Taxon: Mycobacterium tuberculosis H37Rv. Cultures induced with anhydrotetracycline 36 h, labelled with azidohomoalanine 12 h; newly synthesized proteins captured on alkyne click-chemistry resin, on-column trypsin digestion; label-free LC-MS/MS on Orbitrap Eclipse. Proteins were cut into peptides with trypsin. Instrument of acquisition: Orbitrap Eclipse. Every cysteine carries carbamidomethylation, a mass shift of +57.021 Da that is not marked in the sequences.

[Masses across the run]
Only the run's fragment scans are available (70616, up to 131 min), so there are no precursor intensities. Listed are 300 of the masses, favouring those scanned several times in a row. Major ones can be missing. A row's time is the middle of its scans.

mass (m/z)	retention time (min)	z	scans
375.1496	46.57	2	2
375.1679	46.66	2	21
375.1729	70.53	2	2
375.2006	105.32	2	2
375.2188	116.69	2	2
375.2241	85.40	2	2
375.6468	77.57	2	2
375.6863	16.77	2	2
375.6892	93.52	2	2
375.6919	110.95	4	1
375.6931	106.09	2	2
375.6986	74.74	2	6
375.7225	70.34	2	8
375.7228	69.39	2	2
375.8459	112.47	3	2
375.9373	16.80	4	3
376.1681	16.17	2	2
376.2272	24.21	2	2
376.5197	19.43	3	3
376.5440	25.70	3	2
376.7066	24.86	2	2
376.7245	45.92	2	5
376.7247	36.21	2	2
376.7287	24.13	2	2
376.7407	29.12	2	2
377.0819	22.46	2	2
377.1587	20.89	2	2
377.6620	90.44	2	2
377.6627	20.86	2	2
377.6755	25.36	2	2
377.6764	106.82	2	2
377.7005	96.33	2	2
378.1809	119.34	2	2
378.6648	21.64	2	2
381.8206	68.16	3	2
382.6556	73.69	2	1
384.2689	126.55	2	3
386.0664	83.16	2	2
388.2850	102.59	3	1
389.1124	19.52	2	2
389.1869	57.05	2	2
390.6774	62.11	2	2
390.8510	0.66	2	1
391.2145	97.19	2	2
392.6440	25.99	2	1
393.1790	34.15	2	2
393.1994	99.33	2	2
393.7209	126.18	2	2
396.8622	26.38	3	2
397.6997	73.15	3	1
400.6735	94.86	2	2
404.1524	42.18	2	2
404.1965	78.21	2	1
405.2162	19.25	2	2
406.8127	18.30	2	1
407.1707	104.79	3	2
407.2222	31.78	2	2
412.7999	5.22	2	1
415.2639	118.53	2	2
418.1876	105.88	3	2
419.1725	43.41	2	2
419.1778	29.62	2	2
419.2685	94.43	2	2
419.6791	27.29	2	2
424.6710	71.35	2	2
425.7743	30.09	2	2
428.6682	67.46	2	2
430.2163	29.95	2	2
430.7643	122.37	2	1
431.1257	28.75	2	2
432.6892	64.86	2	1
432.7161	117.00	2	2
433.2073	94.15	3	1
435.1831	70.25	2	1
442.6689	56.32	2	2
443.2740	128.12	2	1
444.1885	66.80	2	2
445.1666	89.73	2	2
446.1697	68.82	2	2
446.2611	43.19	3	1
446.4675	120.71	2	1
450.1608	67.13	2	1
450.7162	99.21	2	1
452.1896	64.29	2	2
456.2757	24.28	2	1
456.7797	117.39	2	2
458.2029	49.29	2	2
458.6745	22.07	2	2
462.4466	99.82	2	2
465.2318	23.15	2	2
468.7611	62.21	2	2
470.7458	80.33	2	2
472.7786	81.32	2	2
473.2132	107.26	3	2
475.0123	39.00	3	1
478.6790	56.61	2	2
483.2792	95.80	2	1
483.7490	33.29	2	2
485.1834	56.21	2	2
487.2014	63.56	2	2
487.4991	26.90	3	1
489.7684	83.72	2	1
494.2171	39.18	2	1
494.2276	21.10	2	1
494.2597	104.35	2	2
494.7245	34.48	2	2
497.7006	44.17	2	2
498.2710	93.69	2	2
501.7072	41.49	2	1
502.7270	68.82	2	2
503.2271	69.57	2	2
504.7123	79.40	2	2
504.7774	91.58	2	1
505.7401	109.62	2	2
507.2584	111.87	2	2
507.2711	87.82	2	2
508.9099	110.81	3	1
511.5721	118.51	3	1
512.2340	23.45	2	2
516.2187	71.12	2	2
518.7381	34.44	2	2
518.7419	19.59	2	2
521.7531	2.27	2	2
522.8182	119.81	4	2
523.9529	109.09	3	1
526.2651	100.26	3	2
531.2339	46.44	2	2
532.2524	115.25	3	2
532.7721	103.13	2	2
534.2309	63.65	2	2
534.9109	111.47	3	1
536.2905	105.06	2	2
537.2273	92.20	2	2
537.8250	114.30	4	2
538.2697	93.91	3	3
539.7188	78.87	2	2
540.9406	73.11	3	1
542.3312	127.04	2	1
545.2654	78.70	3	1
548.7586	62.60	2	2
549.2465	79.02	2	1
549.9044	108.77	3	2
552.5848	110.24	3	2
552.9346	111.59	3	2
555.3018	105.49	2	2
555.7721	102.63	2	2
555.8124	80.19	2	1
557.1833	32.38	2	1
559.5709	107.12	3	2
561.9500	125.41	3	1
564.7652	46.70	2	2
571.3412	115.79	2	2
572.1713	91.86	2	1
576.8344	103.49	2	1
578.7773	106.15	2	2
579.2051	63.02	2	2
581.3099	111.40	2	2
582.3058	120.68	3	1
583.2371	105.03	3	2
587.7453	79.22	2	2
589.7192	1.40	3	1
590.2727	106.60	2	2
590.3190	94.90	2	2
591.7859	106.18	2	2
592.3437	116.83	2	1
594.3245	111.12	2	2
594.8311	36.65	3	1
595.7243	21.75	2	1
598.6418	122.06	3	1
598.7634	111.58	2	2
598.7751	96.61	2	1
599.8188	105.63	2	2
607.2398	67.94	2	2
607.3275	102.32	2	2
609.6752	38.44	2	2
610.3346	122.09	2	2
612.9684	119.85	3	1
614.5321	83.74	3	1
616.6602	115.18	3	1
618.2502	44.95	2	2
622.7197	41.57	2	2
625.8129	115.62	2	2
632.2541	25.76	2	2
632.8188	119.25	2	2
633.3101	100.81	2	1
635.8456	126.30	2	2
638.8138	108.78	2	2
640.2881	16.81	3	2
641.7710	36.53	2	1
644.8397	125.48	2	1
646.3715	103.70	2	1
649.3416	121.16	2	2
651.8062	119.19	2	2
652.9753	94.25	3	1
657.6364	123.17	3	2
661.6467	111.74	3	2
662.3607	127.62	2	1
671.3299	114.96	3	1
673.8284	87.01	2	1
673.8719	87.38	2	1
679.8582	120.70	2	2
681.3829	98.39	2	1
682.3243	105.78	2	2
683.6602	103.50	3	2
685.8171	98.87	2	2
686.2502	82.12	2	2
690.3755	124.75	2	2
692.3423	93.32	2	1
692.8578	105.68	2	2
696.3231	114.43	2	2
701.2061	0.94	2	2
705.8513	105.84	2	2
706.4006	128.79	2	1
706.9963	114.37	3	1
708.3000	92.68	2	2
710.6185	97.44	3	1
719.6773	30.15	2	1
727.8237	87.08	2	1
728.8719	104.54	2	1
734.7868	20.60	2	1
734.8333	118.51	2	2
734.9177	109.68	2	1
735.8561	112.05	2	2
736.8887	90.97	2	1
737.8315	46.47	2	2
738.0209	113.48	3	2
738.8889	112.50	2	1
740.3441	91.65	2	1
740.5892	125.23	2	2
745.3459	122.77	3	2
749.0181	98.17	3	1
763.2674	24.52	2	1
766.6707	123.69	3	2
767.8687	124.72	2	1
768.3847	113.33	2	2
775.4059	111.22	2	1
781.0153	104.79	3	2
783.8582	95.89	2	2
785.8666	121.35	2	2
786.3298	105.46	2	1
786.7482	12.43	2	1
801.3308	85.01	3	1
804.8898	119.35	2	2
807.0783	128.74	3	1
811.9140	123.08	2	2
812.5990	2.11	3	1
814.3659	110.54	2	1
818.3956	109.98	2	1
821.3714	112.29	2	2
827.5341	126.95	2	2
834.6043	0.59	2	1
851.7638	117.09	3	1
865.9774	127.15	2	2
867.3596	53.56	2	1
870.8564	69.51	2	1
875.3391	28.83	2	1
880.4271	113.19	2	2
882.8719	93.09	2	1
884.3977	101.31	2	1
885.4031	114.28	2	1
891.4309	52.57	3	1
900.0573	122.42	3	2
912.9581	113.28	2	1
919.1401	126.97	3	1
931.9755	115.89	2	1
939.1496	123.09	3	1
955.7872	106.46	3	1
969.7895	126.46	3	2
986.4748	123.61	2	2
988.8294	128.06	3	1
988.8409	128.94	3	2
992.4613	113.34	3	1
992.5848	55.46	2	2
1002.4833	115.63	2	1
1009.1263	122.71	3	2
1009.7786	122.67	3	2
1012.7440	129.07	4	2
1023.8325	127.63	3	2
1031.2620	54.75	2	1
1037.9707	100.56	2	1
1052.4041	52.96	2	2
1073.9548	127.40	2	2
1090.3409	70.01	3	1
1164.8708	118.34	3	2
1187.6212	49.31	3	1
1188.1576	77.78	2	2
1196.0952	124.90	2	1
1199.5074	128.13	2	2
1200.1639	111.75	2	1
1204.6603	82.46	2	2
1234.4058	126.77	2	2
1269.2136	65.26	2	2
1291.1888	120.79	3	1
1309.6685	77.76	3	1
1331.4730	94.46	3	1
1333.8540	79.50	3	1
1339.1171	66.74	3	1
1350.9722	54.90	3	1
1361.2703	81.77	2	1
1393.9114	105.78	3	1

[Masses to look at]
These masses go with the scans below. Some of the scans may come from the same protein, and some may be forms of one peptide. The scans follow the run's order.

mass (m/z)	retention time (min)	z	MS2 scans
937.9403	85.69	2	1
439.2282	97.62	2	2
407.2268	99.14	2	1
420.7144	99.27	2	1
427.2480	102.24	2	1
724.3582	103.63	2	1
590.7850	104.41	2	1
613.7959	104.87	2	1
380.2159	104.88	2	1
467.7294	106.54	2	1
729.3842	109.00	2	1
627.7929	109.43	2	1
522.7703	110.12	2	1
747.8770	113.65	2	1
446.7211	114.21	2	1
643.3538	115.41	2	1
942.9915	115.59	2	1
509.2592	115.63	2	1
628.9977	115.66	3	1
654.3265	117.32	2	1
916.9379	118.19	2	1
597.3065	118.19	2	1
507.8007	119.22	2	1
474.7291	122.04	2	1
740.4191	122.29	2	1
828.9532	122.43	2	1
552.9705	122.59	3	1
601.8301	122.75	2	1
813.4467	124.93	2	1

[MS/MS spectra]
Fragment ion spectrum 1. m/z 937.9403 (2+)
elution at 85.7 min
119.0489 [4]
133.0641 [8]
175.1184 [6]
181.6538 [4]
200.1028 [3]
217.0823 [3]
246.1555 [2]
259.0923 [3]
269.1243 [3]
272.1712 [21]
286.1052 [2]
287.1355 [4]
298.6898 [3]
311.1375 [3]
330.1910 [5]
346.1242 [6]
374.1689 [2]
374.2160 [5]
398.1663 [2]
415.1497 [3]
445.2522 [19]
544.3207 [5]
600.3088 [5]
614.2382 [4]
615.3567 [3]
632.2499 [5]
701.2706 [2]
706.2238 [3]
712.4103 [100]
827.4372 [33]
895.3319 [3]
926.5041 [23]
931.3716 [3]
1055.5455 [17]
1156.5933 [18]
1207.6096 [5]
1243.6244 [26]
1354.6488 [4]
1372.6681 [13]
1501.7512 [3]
Fragment ions: y(1) +R at 175.12; y(2) +A at 246.16; y(3) +Q at 374.22; y(4) +A at 445.25; y(5) +V at 544.32; y(6) +A at 615.36; y(7) +P at 712.41; y(8) +D at 827.44; y(9) +V at 926.50; y(10) +E at 1055.55; y(11) +T at 1156.59; y(12) +S at 1243.62; y(13) +E at 1372.67; b(3) +GAA at 200.10; b(4) +S at 287.14; b(5) +S at 374.17; b(7) +EE at 632.25; y(13)-H2O at 1354.65; b(4)-H2O at 269.12; b(7)-H2O at 614.24; b(8)-H2O at 701.27; b(10)-H2O at 931.37; int(SE) at 217.08; int(EE) at 259.09; int(SEE) at 346.12
Suggested sequence: GAASSEESTEVDPAVAQAR, probability 99%
Source protein: Uncharacterized protein Rv1324 (Rv1324, P9WG61)

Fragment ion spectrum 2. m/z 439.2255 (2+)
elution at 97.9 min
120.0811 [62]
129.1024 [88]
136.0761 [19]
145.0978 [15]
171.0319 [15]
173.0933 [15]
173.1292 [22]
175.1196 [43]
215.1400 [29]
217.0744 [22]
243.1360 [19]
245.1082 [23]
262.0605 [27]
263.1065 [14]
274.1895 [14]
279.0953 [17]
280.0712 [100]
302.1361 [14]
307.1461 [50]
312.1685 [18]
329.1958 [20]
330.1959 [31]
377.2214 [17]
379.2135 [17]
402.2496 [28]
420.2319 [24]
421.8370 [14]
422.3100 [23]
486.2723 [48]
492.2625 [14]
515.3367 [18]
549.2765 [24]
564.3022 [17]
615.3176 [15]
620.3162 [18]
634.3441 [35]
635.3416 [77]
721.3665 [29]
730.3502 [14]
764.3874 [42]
Fragment ions: y(2) +CK at 307.15; y(3) +I at 420.23; y(4) +E at 549.28; y(5) +A at 620.32; y(6) +T at 721.37; a(2) at 129.10; int(TAE) at 302.14
Suggested sequence: GVTAEICK, probability 99%
Source protein: D-3-phosphoglycerate dehydrogenase (serA, P9WNX3)

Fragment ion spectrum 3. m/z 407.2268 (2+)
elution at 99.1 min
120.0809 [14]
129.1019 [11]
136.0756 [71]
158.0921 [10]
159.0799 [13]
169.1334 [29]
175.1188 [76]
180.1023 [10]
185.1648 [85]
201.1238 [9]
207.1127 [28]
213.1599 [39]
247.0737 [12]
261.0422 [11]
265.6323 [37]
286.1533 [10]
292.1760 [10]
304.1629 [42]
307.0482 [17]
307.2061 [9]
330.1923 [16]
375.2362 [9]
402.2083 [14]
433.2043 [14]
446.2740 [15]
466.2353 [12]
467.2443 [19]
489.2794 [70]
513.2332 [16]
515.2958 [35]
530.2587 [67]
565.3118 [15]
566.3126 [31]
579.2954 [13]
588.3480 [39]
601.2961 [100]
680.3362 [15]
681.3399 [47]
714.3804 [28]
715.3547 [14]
Fragment ions: y(1) +R at 175.12; y(2) +E at 304.16; y(3) +E at 433.20; y(4) +P at 530.26; y(4)(2+) at 265.63; y(5) +A at 601.30; y(6) +L at 714.38; b(2) +VL at 213.16; y(1)-NH3 at 158.09; y(2)-H2O at 286.15; y(4)-NH3 at 513.23; a(2) at 185.16
Suggested sequence: VLAPEER, probability 99%
Source protein: Conserved protein (Rv0552, O06418)

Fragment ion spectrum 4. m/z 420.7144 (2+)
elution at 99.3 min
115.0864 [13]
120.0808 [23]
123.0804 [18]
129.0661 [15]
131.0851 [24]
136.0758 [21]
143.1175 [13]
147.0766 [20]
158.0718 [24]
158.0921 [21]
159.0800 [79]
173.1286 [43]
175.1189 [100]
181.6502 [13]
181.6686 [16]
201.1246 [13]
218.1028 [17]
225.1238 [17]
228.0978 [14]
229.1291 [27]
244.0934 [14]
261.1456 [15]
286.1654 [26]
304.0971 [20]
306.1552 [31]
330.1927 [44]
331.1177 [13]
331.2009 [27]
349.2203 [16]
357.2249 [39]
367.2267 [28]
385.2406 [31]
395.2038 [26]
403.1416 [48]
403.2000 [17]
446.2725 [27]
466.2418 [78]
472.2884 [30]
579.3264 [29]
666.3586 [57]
Fragment ions: y(1) +R at 175.12; y(3) +GY at 395.20; y(4) +A at 466.24; y(5) +L at 579.33; y(6) +S at 666.36; y(1)-NH3 at 158.09; b(3)-H2O at 244.09; a(2) at 147.08; Imm-Y at 136.08
Suggested sequence: SSSLAGYR, probability 99%
Source protein: Probable aminotransferase Rv1178 (Rv1178, O50434)

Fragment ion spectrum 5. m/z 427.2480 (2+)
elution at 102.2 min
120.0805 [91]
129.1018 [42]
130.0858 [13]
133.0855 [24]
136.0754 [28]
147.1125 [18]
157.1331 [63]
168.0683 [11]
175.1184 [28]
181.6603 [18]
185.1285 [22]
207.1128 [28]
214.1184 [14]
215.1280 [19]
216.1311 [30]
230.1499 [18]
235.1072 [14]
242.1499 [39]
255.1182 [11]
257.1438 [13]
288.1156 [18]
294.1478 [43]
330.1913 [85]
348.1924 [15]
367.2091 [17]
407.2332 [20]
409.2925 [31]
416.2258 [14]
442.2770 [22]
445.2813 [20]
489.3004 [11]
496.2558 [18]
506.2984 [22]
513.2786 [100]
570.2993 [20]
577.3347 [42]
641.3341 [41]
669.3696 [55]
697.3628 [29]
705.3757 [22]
Fragment ions: y(1) +R at 175.12; y(4) +PGS at 416.23; y(5) +P at 513.28; y(5)(2+) at 257.14; y(7) +GV at 669.37; b(2) +AI at 185.13; b(3) +G at 242.15; y(5)-NH3 at 496.26; a(2) at 157.13
Suggested sequence: AIGVPPGSR, probability 98%
Source protein: Conserved protein (Rv0552, O06418)
Likely interfering peptide: GGVAYIM[+15.9949]K/2 at m/z 427.73, with y(1) at 147.11; b(3) at 214.12; y(2) at 294.15; y(3) at 407.23; y(4) at 570.30; y(5) at 641.33

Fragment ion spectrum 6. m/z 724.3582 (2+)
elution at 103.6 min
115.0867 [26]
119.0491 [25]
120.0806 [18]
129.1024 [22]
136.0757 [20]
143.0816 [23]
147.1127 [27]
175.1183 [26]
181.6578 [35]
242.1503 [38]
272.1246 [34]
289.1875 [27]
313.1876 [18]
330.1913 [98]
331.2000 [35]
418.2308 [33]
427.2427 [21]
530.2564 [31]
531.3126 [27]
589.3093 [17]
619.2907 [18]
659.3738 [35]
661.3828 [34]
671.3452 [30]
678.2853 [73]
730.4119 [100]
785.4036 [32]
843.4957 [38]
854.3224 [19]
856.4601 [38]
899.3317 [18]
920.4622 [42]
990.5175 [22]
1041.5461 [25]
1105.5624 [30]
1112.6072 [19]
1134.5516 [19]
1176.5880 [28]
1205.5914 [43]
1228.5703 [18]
Fragment ions: y(1) +K at 147.11; y(3) +AA at 289.19; y(4) +E at 418.23; y(5) +I at 531.31; y(6) +Q at 659.37; y(7) +A at 730.41; y(8) +I at 843.50; y(10) +DM[+15.9949] at 1105.56; y(11) +A at 1176.59; b(2) +AA at 143.08; b(3) +E at 272.12; y(1)-H2O at 129.10; a(2) at 115.09; int(IAQ) at 313.19
Suggested sequence: AAEADM[+15.9949]IAQIEAAK, probability 99%
Source protein: Chorismate synthase (aroC, P9WPY1)

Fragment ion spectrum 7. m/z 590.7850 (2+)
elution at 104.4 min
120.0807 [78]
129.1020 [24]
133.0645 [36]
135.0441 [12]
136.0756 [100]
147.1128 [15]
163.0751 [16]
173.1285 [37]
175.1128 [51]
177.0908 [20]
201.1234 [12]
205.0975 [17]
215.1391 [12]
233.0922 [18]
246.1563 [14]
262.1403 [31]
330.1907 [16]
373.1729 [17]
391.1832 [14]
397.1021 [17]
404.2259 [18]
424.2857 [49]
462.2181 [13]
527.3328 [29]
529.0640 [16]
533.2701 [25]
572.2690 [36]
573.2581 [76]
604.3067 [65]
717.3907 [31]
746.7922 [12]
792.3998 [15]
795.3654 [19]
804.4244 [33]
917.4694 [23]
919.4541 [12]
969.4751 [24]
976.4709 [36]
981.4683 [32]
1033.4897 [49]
Fragment ions: y(3) +TQR at 404.23; y(4) +E at 533.27; y(5) +A at 604.31; y(6) +L at 717.39; y(7) +S at 804.42; y(8) +D at 919.45; y(9) +G at 976.47; y(10) +G at 1033.49; b(2) +FG at 205.10; int(GDSL) at 373.17; Imm-F at 120.08
Suggested sequence: FGGDSLAETQR, probability 99%
Source protein: Chorismate synthase (aroC, P9WPY1)

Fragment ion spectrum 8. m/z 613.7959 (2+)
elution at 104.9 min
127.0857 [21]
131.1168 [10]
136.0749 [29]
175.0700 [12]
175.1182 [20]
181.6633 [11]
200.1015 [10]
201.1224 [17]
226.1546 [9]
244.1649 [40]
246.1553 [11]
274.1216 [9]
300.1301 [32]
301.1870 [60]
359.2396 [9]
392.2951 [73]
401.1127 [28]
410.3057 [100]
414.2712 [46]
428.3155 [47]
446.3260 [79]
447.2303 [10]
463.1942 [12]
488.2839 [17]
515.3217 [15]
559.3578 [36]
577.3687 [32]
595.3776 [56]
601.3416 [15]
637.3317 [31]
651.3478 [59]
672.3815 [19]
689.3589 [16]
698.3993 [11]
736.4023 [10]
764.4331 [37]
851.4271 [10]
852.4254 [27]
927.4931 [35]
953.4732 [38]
Fragment ions: y(1) +R at 175.12; y(2) +A at 246.16; y(4) +SN at 447.23; y(6) +EI at 689.36; y(7) +Y at 852.43; y(8) +T at 953.47; b(2) +LC at 274.12; Imm-Y at 136.07
Suggested sequence: LCTYEISNAR, probability 90%
Source protein: Conserved protein (Rv0552, O06418)

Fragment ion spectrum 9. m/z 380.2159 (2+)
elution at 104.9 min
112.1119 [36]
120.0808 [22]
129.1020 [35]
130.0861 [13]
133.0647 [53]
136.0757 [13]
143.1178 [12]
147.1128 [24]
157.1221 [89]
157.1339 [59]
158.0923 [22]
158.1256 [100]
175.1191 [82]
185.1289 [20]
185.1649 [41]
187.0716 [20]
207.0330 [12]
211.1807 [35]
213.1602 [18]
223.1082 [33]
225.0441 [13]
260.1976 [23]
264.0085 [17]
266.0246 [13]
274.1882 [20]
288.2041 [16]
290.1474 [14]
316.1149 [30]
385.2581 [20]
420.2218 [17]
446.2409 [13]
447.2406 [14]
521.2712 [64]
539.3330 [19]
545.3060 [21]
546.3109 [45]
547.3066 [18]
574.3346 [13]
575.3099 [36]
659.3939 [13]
Fragment ions: y(1) +K at 147.11; y(2) +I at 260.20; y(5) +ADE at 575.31; b(2) +AI at 185.13; y(1)-H2O at 129.10; y(1)-NH3 at 130.09; a(2) at 157.13
Suggested sequence: AIADEIK, probability 90%
Source protein: Trehalase (Rv2402, P71741)

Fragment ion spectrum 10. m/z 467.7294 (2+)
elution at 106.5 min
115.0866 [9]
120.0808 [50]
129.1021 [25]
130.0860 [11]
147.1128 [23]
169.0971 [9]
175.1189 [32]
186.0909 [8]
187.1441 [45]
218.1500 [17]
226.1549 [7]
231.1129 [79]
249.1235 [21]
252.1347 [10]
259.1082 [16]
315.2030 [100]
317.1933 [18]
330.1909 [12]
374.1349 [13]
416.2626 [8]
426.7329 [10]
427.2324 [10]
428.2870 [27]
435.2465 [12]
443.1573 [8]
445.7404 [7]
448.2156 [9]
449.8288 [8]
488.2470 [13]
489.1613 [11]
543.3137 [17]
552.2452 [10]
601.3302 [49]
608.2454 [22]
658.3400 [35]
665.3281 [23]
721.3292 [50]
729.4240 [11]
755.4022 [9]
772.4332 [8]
Fragment ions: y(1) +K at 147.11; y(2) +A at 218.15; y(3) +P at 315.20; y(4) +L at 428.29; y(5) +D at 543.31; y(6) +D at 658.34; y(1)-H2O at 129.10; y(1)-NH3 at 130.09; b(2)-H2O at 259.11; b(3)-H2O at 374.13; b(4)-H2O at 489.16; a(2) at 249.12; Imm-F at 120.08
Suggested sequence: EFDDLPAK, probability 99%
Source protein: Adenylosuccinate synthetase (purA, P9WHN3)

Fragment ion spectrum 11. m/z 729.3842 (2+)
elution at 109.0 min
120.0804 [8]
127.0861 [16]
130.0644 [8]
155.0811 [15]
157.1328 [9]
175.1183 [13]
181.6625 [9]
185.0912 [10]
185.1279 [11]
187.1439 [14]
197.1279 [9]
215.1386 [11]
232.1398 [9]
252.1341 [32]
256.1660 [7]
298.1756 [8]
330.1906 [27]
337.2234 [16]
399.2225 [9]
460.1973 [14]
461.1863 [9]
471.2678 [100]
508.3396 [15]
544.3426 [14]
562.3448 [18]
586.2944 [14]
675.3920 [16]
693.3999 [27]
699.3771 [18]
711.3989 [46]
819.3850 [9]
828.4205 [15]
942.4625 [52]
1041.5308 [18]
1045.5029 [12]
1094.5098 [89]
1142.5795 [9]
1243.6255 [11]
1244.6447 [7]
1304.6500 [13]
Fragment ions: y(1) +R at 175.12; y(5) at 471.27; y(6) +D at 586.29; y(7) +L at 699.38; y(8) +E at 828.42; y(9) +N at 942.46; y(10) +V at 1041.53; y(11) +T at 1142.58; y(12) +T at 1243.63; b(2) +IT at 215.14; b(2)-H2O at 197.13; b(3)-H2O at 298.18; b(4)-H2O at 399.22; a(2) at 187.14
Suggested sequence: ITTTVNELDPAGAR, probability 99%
Source protein: Cyclo(L-tyrosyl-L-tyrosyl) synthase (Rv2275, P9WPF9)

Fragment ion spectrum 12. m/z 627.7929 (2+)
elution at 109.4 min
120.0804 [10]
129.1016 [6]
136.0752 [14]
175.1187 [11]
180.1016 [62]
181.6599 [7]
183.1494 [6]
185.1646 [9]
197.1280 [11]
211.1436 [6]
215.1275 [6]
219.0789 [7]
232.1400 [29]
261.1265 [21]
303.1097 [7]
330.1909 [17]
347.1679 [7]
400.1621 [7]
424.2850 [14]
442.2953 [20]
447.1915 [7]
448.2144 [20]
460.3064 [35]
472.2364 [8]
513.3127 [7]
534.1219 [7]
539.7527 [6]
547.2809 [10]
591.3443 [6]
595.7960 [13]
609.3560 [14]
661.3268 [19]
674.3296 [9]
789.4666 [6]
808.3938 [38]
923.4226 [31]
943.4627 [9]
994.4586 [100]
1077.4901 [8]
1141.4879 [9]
Fragment ions: y(1) +R at 175.12; y(2) +G at 232.14; y(3) +D at 347.17; y(4) +T at 448.21; y(5) +V at 547.28; y(6) +N at 661.33; y(7) +F at 808.39; y(8) +D at 923.42; y(9) +A at 994.46; y(10) +M[+15.9949] at 1141.49; b(2) +IM[+15.9949] at 261.13; b(4) +AD at 447.19; y(10)-CH4SO at 1077.49; b(2)-CH4SO at 197.13; precursor-CH4SO(2+) at 595.80; int(M[+15.9949]A) at 219.08; Imm-F at 120.08
Suggested sequence: IM[+15.9949]ADFNVTDGR, probability 99%
Source protein: Acetoacetate decarboxylase (Rv3519, O53564)

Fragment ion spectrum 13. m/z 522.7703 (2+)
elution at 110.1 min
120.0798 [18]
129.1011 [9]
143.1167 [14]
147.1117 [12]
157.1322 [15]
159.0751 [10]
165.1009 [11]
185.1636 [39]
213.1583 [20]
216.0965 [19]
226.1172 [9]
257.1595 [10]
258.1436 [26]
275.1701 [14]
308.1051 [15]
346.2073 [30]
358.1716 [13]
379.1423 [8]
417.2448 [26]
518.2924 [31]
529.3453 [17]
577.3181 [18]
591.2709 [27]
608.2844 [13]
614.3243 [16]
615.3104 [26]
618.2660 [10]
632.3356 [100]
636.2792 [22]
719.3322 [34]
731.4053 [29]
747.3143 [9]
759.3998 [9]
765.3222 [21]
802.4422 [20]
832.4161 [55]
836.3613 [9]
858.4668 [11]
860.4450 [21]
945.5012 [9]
Fragment ions: y(5) at 529.35; y(8) +DDV at 858.47; a(2) at 159.08
Suggested sequence: DADDVVAAIR, probability 60%; or other, probability 40%
Source protein: Conserved protein (Rv0552, O06418), if the peptide is right
Likely interfering peptide: FCASGLEAVNTAAQK/3 at m/z 522.92, with y(1) at 147.11; y(2) at 275.17; b(2) at 308.11; y(3) at 346.21; b(3) at 379.14; y(4) at 417.24; y(5) at 518.29; y(6) at 632.34; b(6) at 636.28; y(7) at 731.41; b(7) at 765.32; y(8) at 802.44; b(8) at 836.36

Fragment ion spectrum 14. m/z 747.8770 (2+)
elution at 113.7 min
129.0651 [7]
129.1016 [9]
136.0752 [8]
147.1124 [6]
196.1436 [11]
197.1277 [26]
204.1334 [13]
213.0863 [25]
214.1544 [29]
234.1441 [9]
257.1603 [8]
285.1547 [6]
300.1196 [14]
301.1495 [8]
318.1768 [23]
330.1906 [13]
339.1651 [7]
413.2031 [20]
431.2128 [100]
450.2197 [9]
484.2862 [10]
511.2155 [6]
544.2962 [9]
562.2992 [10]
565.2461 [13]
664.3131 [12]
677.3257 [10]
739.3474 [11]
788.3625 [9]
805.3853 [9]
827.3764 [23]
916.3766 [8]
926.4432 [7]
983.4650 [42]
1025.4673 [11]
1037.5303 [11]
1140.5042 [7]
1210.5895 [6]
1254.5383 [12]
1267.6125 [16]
Fragment ions: y(1) +K at 147.11; y(2) +S at 234.14; y(4) +TD at 450.22; y(5) +D at 565.25; y(6) +V at 664.31; y(7) +Y at 827.38; y(8) +V at 926.44; y(9) +G at 983.47; y(12) +GGI at 1210.59; y(13) +G at 1267.61; b(2) +AG at 129.07; b(4) +VG at 285.15; y(1)-H2O at 129.10; a(4) at 257.16; Imm-Y at 136.08
Suggested sequence: AGVGGGIGVYVDTDSK, probability 99%
Source protein: Probable zinc metalloprotease Zmp1 (zmp1, I6X8R2)

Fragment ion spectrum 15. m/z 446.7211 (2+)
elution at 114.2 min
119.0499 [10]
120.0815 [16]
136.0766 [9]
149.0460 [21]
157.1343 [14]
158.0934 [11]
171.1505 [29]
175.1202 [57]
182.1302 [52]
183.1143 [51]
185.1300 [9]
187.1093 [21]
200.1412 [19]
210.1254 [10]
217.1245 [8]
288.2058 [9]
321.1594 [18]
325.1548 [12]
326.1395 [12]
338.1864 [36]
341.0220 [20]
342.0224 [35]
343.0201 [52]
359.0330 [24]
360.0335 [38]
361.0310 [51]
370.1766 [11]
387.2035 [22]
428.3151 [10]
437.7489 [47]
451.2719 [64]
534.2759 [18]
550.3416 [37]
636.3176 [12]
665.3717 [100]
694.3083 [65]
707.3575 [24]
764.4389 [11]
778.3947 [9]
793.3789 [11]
Fragment ions: y(1) +R at 175.12; y(3) +PD at 387.20; y(4) +F at 534.28; y(5) +C at 694.31; y(6) +V at 793.38; y(1)-NH3 at 158.09; y(3)-NH3 at 370.18; a(2) at 171.15; Imm-F at 120.08
Suggested sequence: VVCFPDR, probability 99%
Source protein: ESX-3 secretion-associated protein EspG3 (espG3, P9WJC7)
Likely interfering peptide: QVDVIYR/2 at m/z 446.75, with y(2) at 338.19; y(3) at 451.27; y(4) at 550.34; y(5) at 665.37; y(6) at 764.44

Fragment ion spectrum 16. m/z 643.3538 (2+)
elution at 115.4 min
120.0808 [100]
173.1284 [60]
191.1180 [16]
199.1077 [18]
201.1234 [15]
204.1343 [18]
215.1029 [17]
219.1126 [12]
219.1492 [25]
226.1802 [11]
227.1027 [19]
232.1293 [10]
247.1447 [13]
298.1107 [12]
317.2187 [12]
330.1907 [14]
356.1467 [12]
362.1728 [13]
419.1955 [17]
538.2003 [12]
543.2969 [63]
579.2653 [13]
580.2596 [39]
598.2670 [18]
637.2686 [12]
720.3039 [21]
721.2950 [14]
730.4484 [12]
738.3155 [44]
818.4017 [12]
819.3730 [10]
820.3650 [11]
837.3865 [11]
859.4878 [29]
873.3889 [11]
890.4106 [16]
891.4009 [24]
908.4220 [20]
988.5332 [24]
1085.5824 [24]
Fragment ions: y(2) +GK at 204.13; y(3) +I at 317.22; y(7) at 730.45; y(8) +E at 859.49; y(9) +E at 988.53; y(10) +P at 1085.58; y(10)(2+) at 543.30; b(2) +TV at 201.12; a(2) at 173.13; int(PEE) at 356.15
Suggested sequence: TVPEEAQTLIGK, probability 99%
Source protein: UPF0336 protein Rv0504c (Rv0504c, P9WFK3)

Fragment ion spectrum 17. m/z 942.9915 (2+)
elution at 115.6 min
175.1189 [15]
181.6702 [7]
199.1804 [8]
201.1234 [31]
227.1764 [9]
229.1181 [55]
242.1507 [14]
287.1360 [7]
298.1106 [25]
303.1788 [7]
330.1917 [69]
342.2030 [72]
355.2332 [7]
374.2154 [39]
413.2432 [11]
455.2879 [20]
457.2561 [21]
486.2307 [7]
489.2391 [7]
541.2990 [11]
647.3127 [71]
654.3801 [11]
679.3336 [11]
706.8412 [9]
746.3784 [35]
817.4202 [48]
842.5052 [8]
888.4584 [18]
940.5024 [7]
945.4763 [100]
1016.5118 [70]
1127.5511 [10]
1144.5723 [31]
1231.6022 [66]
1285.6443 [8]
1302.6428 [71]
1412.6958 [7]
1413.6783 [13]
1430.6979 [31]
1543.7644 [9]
Fragment ions: y(1) +R at 175.12; y(2) +Q at 303.18; y(3) +A at 374.22; y(4) +D at 489.24; y(6) +GT at 647.31; y(7) +V at 746.38; y(8) +A at 817.42; y(9) +A at 888.46; y(10) +G at 945.48; y(11) +A at 1016.51; y(12) +Q at 1144.57; y(13) +S at 1231.60; y(14) +A at 1302.64; y(15) +Q at 1430.70; b(2) +DL at 229.12; b(3) +I at 342.20; b(4) +I at 455.29; b(6) +QA at 654.38; b(9) +SQA at 940.50; y(12)-NH3 at 1127.55; y(15)-H2O at 1412.70; y(15)-NH3 at 1413.68; y(15)-H2O(2+) at 706.84; a(2) at 201.12; int(LI-CO) at 199.18; int(LI) at 227.18; int(IQ) at 242.15; int(QAS) at 287.14; int(IIQ) at 355.23
Suggested sequence: DLIIQASQAGAAVGTDAQR, probability 99%
Source protein: Probable zinc metalloprotease Zmp1 (zmp1, I6X8R2)

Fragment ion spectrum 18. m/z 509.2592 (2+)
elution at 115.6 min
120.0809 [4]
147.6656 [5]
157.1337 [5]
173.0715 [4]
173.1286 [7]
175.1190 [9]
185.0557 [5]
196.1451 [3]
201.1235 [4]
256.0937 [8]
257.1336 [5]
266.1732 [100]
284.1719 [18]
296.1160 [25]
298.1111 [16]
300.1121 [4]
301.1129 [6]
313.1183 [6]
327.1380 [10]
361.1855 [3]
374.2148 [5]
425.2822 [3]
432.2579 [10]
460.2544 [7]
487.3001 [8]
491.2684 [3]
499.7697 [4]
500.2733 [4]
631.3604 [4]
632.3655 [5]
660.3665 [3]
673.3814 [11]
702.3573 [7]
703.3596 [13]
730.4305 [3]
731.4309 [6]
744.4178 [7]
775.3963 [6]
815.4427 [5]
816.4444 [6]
Fragment ions: y(1) +R at 175.12; y(3) +AQ at 374.21; y(4) +L at 487.30; y(5) +W at 673.38; y(6) +A at 744.42; b(2)-H2O at 185.06; b(3)-H2O at 256.09
Suggested sequence: DSAAWLAQR, probability 99%
Source protein: Probable aminotransferase Rv1178 (Rv1178, O50434)

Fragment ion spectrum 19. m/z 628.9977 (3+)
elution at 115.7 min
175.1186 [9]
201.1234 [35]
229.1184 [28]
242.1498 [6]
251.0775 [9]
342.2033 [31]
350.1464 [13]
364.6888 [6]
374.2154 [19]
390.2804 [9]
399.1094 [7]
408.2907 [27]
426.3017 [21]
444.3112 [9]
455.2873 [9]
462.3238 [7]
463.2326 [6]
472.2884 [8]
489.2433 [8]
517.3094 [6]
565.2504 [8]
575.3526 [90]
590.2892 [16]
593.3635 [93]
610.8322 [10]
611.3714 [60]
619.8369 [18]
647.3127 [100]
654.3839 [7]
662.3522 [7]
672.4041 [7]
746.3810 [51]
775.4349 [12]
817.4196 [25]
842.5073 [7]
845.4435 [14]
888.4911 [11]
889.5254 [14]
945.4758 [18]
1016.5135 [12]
Same neutral mass as scan 17, at another charge and at about the same time. The peaks in common include scan 17's y(1), y(3), y(4), y(6), y(7), y(8), y(10) and y(11).
Fragment ions: y(1) +R at 175.12; y(3) +AQ at 374.22; y(4) +D at 489.24; y(5) +T at 590.29; y(6) +G at 647.31; y(7) +V at 746.38; y(8) +A at 817.42; y(10) +GA at 945.48; y(11) +A at 1016.51; b(2) +DL at 229.12; b(3) +I at 342.20; b(4) +I at 455.29; b(6) +QA at 654.38; y(7)-H2O(2+) at 364.69; a(2) at 201.12; int(IQ) at 242.15
Suggested sequence: DLIIQASQAGAAVGTDAQR, probability 99%
Source protein: Probable zinc metalloprotease Zmp1 (zmp1, I6X8R2)

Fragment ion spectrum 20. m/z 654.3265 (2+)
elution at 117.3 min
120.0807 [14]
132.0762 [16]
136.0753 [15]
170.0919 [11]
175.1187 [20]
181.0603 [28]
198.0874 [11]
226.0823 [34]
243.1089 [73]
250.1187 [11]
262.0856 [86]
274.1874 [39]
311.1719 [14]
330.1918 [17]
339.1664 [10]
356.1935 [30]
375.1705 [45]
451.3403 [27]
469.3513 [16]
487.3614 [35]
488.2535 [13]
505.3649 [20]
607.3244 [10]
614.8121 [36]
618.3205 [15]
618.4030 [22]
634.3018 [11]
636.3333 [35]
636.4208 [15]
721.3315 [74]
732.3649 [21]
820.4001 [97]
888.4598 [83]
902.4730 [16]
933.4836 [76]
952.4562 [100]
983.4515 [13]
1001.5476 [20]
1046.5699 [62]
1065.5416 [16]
Fragment ions: y(1) +R at 175.12; y(5) at 634.30; y(6) +S at 721.33; y(7) +V at 820.40; y(8) +L at 933.48; y(9) +L at 1046.57; b(2) +NM[+15.9949] at 262.09; b(3) +L at 375.17; b(4) +L at 488.25; b(2)-CH4SO at 198.09; b(3)-CH4SO at 311.17
Suggested sequence: NM[+15.9949]LLVSECVAR, probability 99%
Source protein: Probable succinate dehydrogenase [iron-sulfur subunit] (Succinic dehydrogenase) (Rv0248c, O53670)

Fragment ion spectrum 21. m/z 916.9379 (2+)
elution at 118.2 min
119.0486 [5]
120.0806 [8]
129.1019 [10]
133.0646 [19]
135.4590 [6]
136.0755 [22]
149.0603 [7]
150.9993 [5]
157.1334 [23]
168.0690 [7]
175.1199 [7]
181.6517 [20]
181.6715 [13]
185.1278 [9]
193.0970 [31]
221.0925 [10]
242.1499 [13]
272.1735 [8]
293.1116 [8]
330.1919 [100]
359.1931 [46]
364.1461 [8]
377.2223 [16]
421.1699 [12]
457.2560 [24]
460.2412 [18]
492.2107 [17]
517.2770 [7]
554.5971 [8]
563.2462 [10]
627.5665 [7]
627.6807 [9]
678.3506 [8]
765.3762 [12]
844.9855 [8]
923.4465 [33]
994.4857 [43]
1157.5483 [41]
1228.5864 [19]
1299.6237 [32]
Fragment ions: y(3) +PDK at 359.19; y(4) +T at 460.24; y(6) +FA at 678.35; y(7) +S at 765.38; y(9) +GT at 923.45; y(10) +A at 994.49; y(11) +Y at 1157.55; y(12) +A at 1228.59; y(13) +A at 1299.62; b(2) +AI at 185.13; b(3) +G at 242.15; y(1)-H2O at 129.10; a(2) at 157.13; int(GY-CO) at 193.10; int(GY) at 221.09; int(YE) at 293.11; int(GYEA) at 421.17; Imm-F at 120.08; Imm-Y at 136.08
Suggested sequence: AIGYEAAYAGTSFATPDK, probability 99%
Source protein: Conserved protein (Rv2315c, P71897)

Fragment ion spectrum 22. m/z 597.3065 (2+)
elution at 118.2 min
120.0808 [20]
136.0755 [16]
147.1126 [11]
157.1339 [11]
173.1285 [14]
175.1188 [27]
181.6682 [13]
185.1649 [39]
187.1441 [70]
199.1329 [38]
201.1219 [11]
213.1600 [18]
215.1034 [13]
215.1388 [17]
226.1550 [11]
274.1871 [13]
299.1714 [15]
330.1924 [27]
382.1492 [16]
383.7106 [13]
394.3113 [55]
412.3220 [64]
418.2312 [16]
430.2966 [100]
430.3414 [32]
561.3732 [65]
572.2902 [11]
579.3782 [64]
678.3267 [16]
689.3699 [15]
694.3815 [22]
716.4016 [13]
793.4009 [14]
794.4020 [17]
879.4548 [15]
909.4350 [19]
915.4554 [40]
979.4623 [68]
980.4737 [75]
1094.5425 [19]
Fragment ions: y(1) +K at 147.11; y(4) +VGD at 418.23; y(6) +YI at 694.38; y(10) at 1094.54; b(2) +VD at 215.10; Imm-Y at 136.08
Suggested sequence: VDDGIYIVGDK, probability 90%
Source protein: Conserved protein (Rv2315c, P71897)

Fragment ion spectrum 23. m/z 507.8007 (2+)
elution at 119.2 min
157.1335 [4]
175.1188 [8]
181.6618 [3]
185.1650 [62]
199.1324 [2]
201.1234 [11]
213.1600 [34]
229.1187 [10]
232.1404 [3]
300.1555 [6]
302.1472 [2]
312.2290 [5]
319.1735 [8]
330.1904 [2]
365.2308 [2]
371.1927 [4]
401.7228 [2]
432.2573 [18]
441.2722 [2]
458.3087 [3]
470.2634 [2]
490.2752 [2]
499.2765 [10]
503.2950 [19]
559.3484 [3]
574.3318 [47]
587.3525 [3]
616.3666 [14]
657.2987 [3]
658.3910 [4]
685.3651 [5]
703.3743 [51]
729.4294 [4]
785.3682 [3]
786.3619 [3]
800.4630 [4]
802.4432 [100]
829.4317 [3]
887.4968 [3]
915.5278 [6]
Fragment ions: y(1) +R at 175.12; y(2) +G at 232.14; y(3) +S at 319.17; y(4) +I at 432.26; y(5) +A at 503.30; y(6) +A at 574.33; y(7) +E at 703.37; y(8) +V at 802.44; y(8)(2+) at 401.72; y(9) +I at 915.53; b(2) +VI at 213.16; b(3) +V at 312.23; b(4) +E at 441.27; y(3)-NH3 at 302.15; y(7)-H2O at 685.37; a(2) at 185.17; int(IS) at 201.12; int(VE) at 229.12; int(VEA) at 300.16; int(VEAA) at 371.19
Suggested sequence: VIVEAAISGR, probability 99%
Source protein: D-alanine--D-alanine ligase (ddl, P9WP31)

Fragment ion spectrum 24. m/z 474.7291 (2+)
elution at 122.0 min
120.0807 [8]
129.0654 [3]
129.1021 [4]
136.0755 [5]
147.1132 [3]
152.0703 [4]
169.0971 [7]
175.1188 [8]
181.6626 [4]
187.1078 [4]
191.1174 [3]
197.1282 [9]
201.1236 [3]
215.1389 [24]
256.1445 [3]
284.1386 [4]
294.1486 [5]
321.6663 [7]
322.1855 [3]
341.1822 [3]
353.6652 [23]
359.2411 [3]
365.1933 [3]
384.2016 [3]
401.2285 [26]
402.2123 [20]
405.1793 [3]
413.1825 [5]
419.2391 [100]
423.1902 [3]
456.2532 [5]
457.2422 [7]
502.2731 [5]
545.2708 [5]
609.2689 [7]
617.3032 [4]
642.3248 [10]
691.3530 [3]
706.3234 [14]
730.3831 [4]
Fragment ions: y(1) +K at 147.11; y(2) +M[+15.9949] at 294.15; y(3) +E at 423.19; y(4) +W at 609.27; y(5) +P at 706.32; y(5)(2+) at 353.67; y(1)-H2O at 129.10; y(3)-H2O at 405.18; y(4)-CH4SO at 545.27; y(5)-CH4SO at 642.32; y(5)-CH4SO(2+) at 321.67; a(2) at 215.14; int(PWE) at 413.18
Suggested sequence: EIPWEM[+15.9949]K, probability 99%
Source protein: Acetoacetate decarboxylase (Rv3519, O53564)

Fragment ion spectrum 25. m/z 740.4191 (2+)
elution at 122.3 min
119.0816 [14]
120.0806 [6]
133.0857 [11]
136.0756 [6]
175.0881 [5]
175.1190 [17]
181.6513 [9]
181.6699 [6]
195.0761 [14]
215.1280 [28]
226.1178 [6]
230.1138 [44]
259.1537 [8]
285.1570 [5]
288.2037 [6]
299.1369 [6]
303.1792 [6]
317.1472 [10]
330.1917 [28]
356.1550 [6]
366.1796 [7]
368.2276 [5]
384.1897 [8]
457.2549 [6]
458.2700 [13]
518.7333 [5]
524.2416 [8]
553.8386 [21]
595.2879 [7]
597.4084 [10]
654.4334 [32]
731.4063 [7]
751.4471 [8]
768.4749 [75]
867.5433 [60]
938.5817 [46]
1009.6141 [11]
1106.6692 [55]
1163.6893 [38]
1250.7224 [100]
Fragment ions: y(1) +R at 175.12; y(2) +I at 288.20; y(5) +PVL at 597.41; y(6) +G at 654.43; y(7) +N at 768.47; y(8) +V at 867.54; y(9) +A at 938.58; y(10) +A at 1009.61; y(11) +P at 1106.67; y(11)(2+) at 553.84; y(12) +G at 1163.69; y(13) +S at 1250.72; b(2) +TQ at 230.11; b(3) +S at 317.15; y(7)-NH3 at 751.45; b(3)-H2O at 299.14; b(4)-H2O at 356.16; b(6)-H2O at 524.24; b(7)-H2O at 595.29; precursor-H2O(2+) at 731.41; int(GPA) at 226.12; int(AVN) at 285.16
Suggested sequence: TQSGPAAVNGPVLIR, probability 99%
Source protein: Isoleucine--tRNA ligase (ileS, P9WFV3)

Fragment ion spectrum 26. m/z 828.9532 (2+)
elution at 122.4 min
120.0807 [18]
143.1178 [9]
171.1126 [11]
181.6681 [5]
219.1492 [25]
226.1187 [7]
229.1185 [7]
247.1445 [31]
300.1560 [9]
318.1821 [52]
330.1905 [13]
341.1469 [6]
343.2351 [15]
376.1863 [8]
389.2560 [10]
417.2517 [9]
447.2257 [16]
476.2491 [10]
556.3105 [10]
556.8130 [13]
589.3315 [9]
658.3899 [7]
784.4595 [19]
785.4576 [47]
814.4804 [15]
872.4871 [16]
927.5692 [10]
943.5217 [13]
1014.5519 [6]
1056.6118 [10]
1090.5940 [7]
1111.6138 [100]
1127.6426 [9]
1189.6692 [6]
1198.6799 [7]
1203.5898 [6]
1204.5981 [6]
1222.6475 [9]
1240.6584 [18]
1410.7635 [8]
Fragment ions: y(5) at 476.25; y(6) +L at 589.33; y(8) +PV at 785.46; y(9) +S at 872.49; y(10) +A at 943.52; y(11) +A at 1014.55; y(12) +P at 1111.61; y(12)(2+) at 556.31; y(13) +E at 1240.66; y(15) +AV at 1410.76; b(2) +FV at 247.14; b(3) +A at 318.18; b(4) +V at 417.25; y(13)-H2O at 1222.65; a(2) at 219.15; a(4) at 389.26; int(VA-CO) at 143.12; int(VA) at 171.11; int(VE) at 229.12; int(AVE) at 300.16; Imm-F at 120.08; y(12)(2+) isotope at 556.81
Suggested sequence: FVAVEPAASPVLSGGQK, probability 99%
Source protein: O-acetylserine sulfhydrylase (cysK1, P9WP55)

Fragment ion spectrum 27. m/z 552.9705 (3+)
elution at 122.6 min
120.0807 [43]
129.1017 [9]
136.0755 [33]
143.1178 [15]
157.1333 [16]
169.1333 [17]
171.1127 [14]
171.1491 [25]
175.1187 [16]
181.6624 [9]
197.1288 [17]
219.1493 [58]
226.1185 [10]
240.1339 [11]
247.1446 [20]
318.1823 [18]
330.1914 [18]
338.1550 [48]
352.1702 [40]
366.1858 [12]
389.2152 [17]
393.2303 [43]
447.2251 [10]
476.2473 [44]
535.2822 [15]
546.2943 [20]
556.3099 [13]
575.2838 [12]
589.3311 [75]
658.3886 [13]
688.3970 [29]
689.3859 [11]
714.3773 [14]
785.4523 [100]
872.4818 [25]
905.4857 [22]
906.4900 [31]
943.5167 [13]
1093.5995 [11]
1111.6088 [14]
The same neutral mass as scan 26, in a different charge state and at about the same time. Recurring here: that scan's b(3), y(5), y(6), y(8), y(9), y(10), y(12) and y(12)(2+).
Fragment ions: y(4) at 389.22; y(5) +S at 476.25; y(6) +L at 589.33; y(7) +V at 688.40; y(8) +P at 785.45; y(8)(2+) at 393.23; y(9) +S at 872.48; y(10) +A at 943.52; y(12) +PA at 1111.61; y(12)(2+) at 556.31; b(2) +FV at 247.14; b(3) +A at 318.18; b(5) +VE at 546.29; b(7) +PA at 714.38; y(1)-H2O at 129.10; y(12)-H2O at 1093.60; a(2) at 219.15; int(VA-CO) at 143.12; int(PV-CO) at 169.13; int(VA) at 171.11; int(PV) at 197.13; int(PAA) at 240.13; Imm-F at 120.08
Suggested sequence: FVAVEPAASPVLSGGQK, probability 99%
Source protein: O-acetylserine sulfhydrylase (cysK1, P9WP55)

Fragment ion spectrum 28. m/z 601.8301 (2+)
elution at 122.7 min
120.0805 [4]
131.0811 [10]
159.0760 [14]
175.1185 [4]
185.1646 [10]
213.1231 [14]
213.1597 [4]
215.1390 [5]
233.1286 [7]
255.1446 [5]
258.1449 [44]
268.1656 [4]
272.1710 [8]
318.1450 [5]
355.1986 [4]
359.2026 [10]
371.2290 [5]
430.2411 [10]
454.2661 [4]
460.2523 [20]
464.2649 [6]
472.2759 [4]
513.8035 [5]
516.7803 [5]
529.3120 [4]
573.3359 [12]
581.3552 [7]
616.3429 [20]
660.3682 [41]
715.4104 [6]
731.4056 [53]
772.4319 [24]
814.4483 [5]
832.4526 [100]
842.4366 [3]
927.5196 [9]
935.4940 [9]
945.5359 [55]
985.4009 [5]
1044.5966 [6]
Fragment ions: y(1) +R at 175.12; y(4) +PSA at 430.24; y(5) +V at 529.31; y(6) +S at 616.34; y(7) +V at 715.41; y(8) +G at 772.43; y(9) +Y at 935.49; y(10)(2+) +P at 516.78; b(3) +LGP at 268.17
Suggested sequence: LGPYGVSVPSAR, probability 99%
Source protein: Trehalase (Rv2402, P71741)
Likely interfering peptide: SAVLTASLTSPR/2 at m/z 601.84, with b(2) at 159.08; b(3) at 258.14; y(2) at 272.17; y(3) at 359.20; b(4) at 371.23; y(4) at 460.25; b(5) at 472.28; y(5) at 573.34; y(6) at 660.37; y(7) at 731.41; y(8) at 832.45; y(9) at 945.54

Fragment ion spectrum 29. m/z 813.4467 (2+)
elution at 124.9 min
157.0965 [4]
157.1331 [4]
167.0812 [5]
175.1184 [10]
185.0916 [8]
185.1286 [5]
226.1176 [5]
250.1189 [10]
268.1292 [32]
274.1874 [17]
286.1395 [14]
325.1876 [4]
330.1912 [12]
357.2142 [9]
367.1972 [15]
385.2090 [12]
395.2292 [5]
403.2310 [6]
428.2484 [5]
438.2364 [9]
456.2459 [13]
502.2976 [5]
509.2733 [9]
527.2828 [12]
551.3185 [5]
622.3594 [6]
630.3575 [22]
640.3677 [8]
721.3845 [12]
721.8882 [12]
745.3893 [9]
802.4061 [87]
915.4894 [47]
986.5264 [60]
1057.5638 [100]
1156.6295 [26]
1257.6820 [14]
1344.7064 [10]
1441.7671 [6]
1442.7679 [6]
Fragment ions: y(1) +R at 175.12; y(2) +V at 274.19; y(3) +E at 403.23; y(4) +V at 502.30; y(5) +Q at 630.36; y(6) +D at 745.39; y(7) +G at 802.41; y(8) +L at 915.49; y(9) +A at 986.53; y(10) +A at 1057.56; y(11) +V at 1156.63; y(12) +T at 1257.68; y(13) +S at 1344.71; y(14) +P at 1441.77; y(14)(2+) at 721.38; b(2) +LA at 185.13; b(7) at 640.37; b(6)-H2O at 551.32; b(7)-H2O at 622.36; a(2) at 157.13; int(PS-CO) at 157.10; int(PS-H2O) at 167.08; int(PS) at 185.09; int(PST-H2O) at 268.13; int(PST) at 286.14; int(PSTV) at 385.21; int(QVEV) at 456.25; int(PSTVAA) at 527.28; y(14)(2+) isotope at 721.89; y(14) isotope at 1442.77
Suggested sequence: LAPSTVAALGDQVEVR, probability 99%
Source protein: D-3-phosphoglycerate dehydrogenase (serA, P9WNX3)

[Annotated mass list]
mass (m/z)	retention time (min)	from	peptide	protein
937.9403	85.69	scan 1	GAASSEESTEVDPAVAQAR	Rv1324
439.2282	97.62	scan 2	GVTAEICK	serA
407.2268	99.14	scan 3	VLAPEER	Conserved protein (O06418)
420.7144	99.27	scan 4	SSSLAGYR	Rv1178
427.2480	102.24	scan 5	AIGVPPGSR	Conserved protein (O06418)
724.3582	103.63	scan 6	AAEADM[+15.9949]IAQIEAAK	aroC
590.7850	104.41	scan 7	FGGDSLAETQR	aroC
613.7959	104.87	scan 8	LCTYEISNAR	Conserved protein (O06418)
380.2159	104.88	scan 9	AIADEIK	Rv2402
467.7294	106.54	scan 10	EFDDLPAK	purA
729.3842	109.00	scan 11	ITTTVNELDPAGAR	Rv2275
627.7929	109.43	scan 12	IM[+15.9949]ADFNVTDGR	Acetoacetate decarboxylase (O53564)
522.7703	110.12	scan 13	DADDVVAAIR (uncertain)	Conserved protein (O06418), if the peptide is right
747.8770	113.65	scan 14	AGVGGGIGVYVDTDSK	zmp1
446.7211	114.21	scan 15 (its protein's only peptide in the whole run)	VVCFPDR	espG3 (rests on one peptide)
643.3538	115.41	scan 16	TVPEEAQTLIGK	Rv0504c
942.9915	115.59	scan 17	DLIIQASQAGAAVGTDAQR	zmp1
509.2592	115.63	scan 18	DSAAWLAQR	Rv1178
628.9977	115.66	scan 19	DLIIQASQAGAAVGTDAQR	zmp1
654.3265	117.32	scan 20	NM[+15.9949]LLVSECVAR	Probable succinate dehydrogenase [iron-sulfur subunit] (Succinic dehydrogenase) (O53670)
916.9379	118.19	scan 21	AIGYEAAYAGTSFATPDK	Conserved protein (P71897)
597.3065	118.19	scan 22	VDDGIYIVGDK	Conserved protein (P71897)
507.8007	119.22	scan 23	VIVEAAISGR	ddl
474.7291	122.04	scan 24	EIPWEM[+15.9949]K	Acetoacetate decarboxylase (O53564)
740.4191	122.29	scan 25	TQSGPAAVNGPVLIR	ileS
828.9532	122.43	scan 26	FVAVEPAASPVLSGGQK	cysK1
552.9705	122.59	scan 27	FVAVEPAASPVLSGGQK	cysK1
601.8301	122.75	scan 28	LGPYGVSVPSAR	Rv2402
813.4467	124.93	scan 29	LAPSTVAALGDQVEVR	serA

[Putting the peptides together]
- Scans 2 and 29: 2 peptides of D-3-phosphoglycerate dehydrogenase (serA, P9WNX3). These scans cover residues 12-27 and 394-401 of its 528 residues.
- Scans 3, 5 and 8: 3 peptides of Conserved protein (Rv0552, O06418). These scans cover residues 249-258, 304-312 and 460-466 of its 534 residues. Scan 13 may belong here too.
- Scans 4 and 18: 2 peptides of Probable aminotransferase Rv1178 (Rv1178, O50434). These scans cover residues 278-285 and 372-380 of its 418 residues.
- Scans 6 and 7: 2 peptides of Chorismate synthase (aroC, P9WPY1). These scans cover residues 200-213 and 370-380 of its 401 residues.
- Scans 9 and 28: 2 peptides of Trehalase (Rv2402, P71741). These scans cover residues 102-113 and 507-513 of its 680 residues.
- Scans 12 and 24: 2 peptides of Acetoacetate decarboxylase (Rv3519, O53564). These scans cover residues 124-134 and 178-184 of its 236 residues.
- Scans 14, 17 and 19: 2 peptides of Probable zinc metalloprotease Zmp1 (zmp1, I6X8R2). These scans cover residues 61-79 and 127-142 of its 663 residues.
- Scans 21 and 22: 2 peptides of Conserved protein (Rv2315c, P71897). These scans cover residues 279-296 and 398-408 of its 505 residues.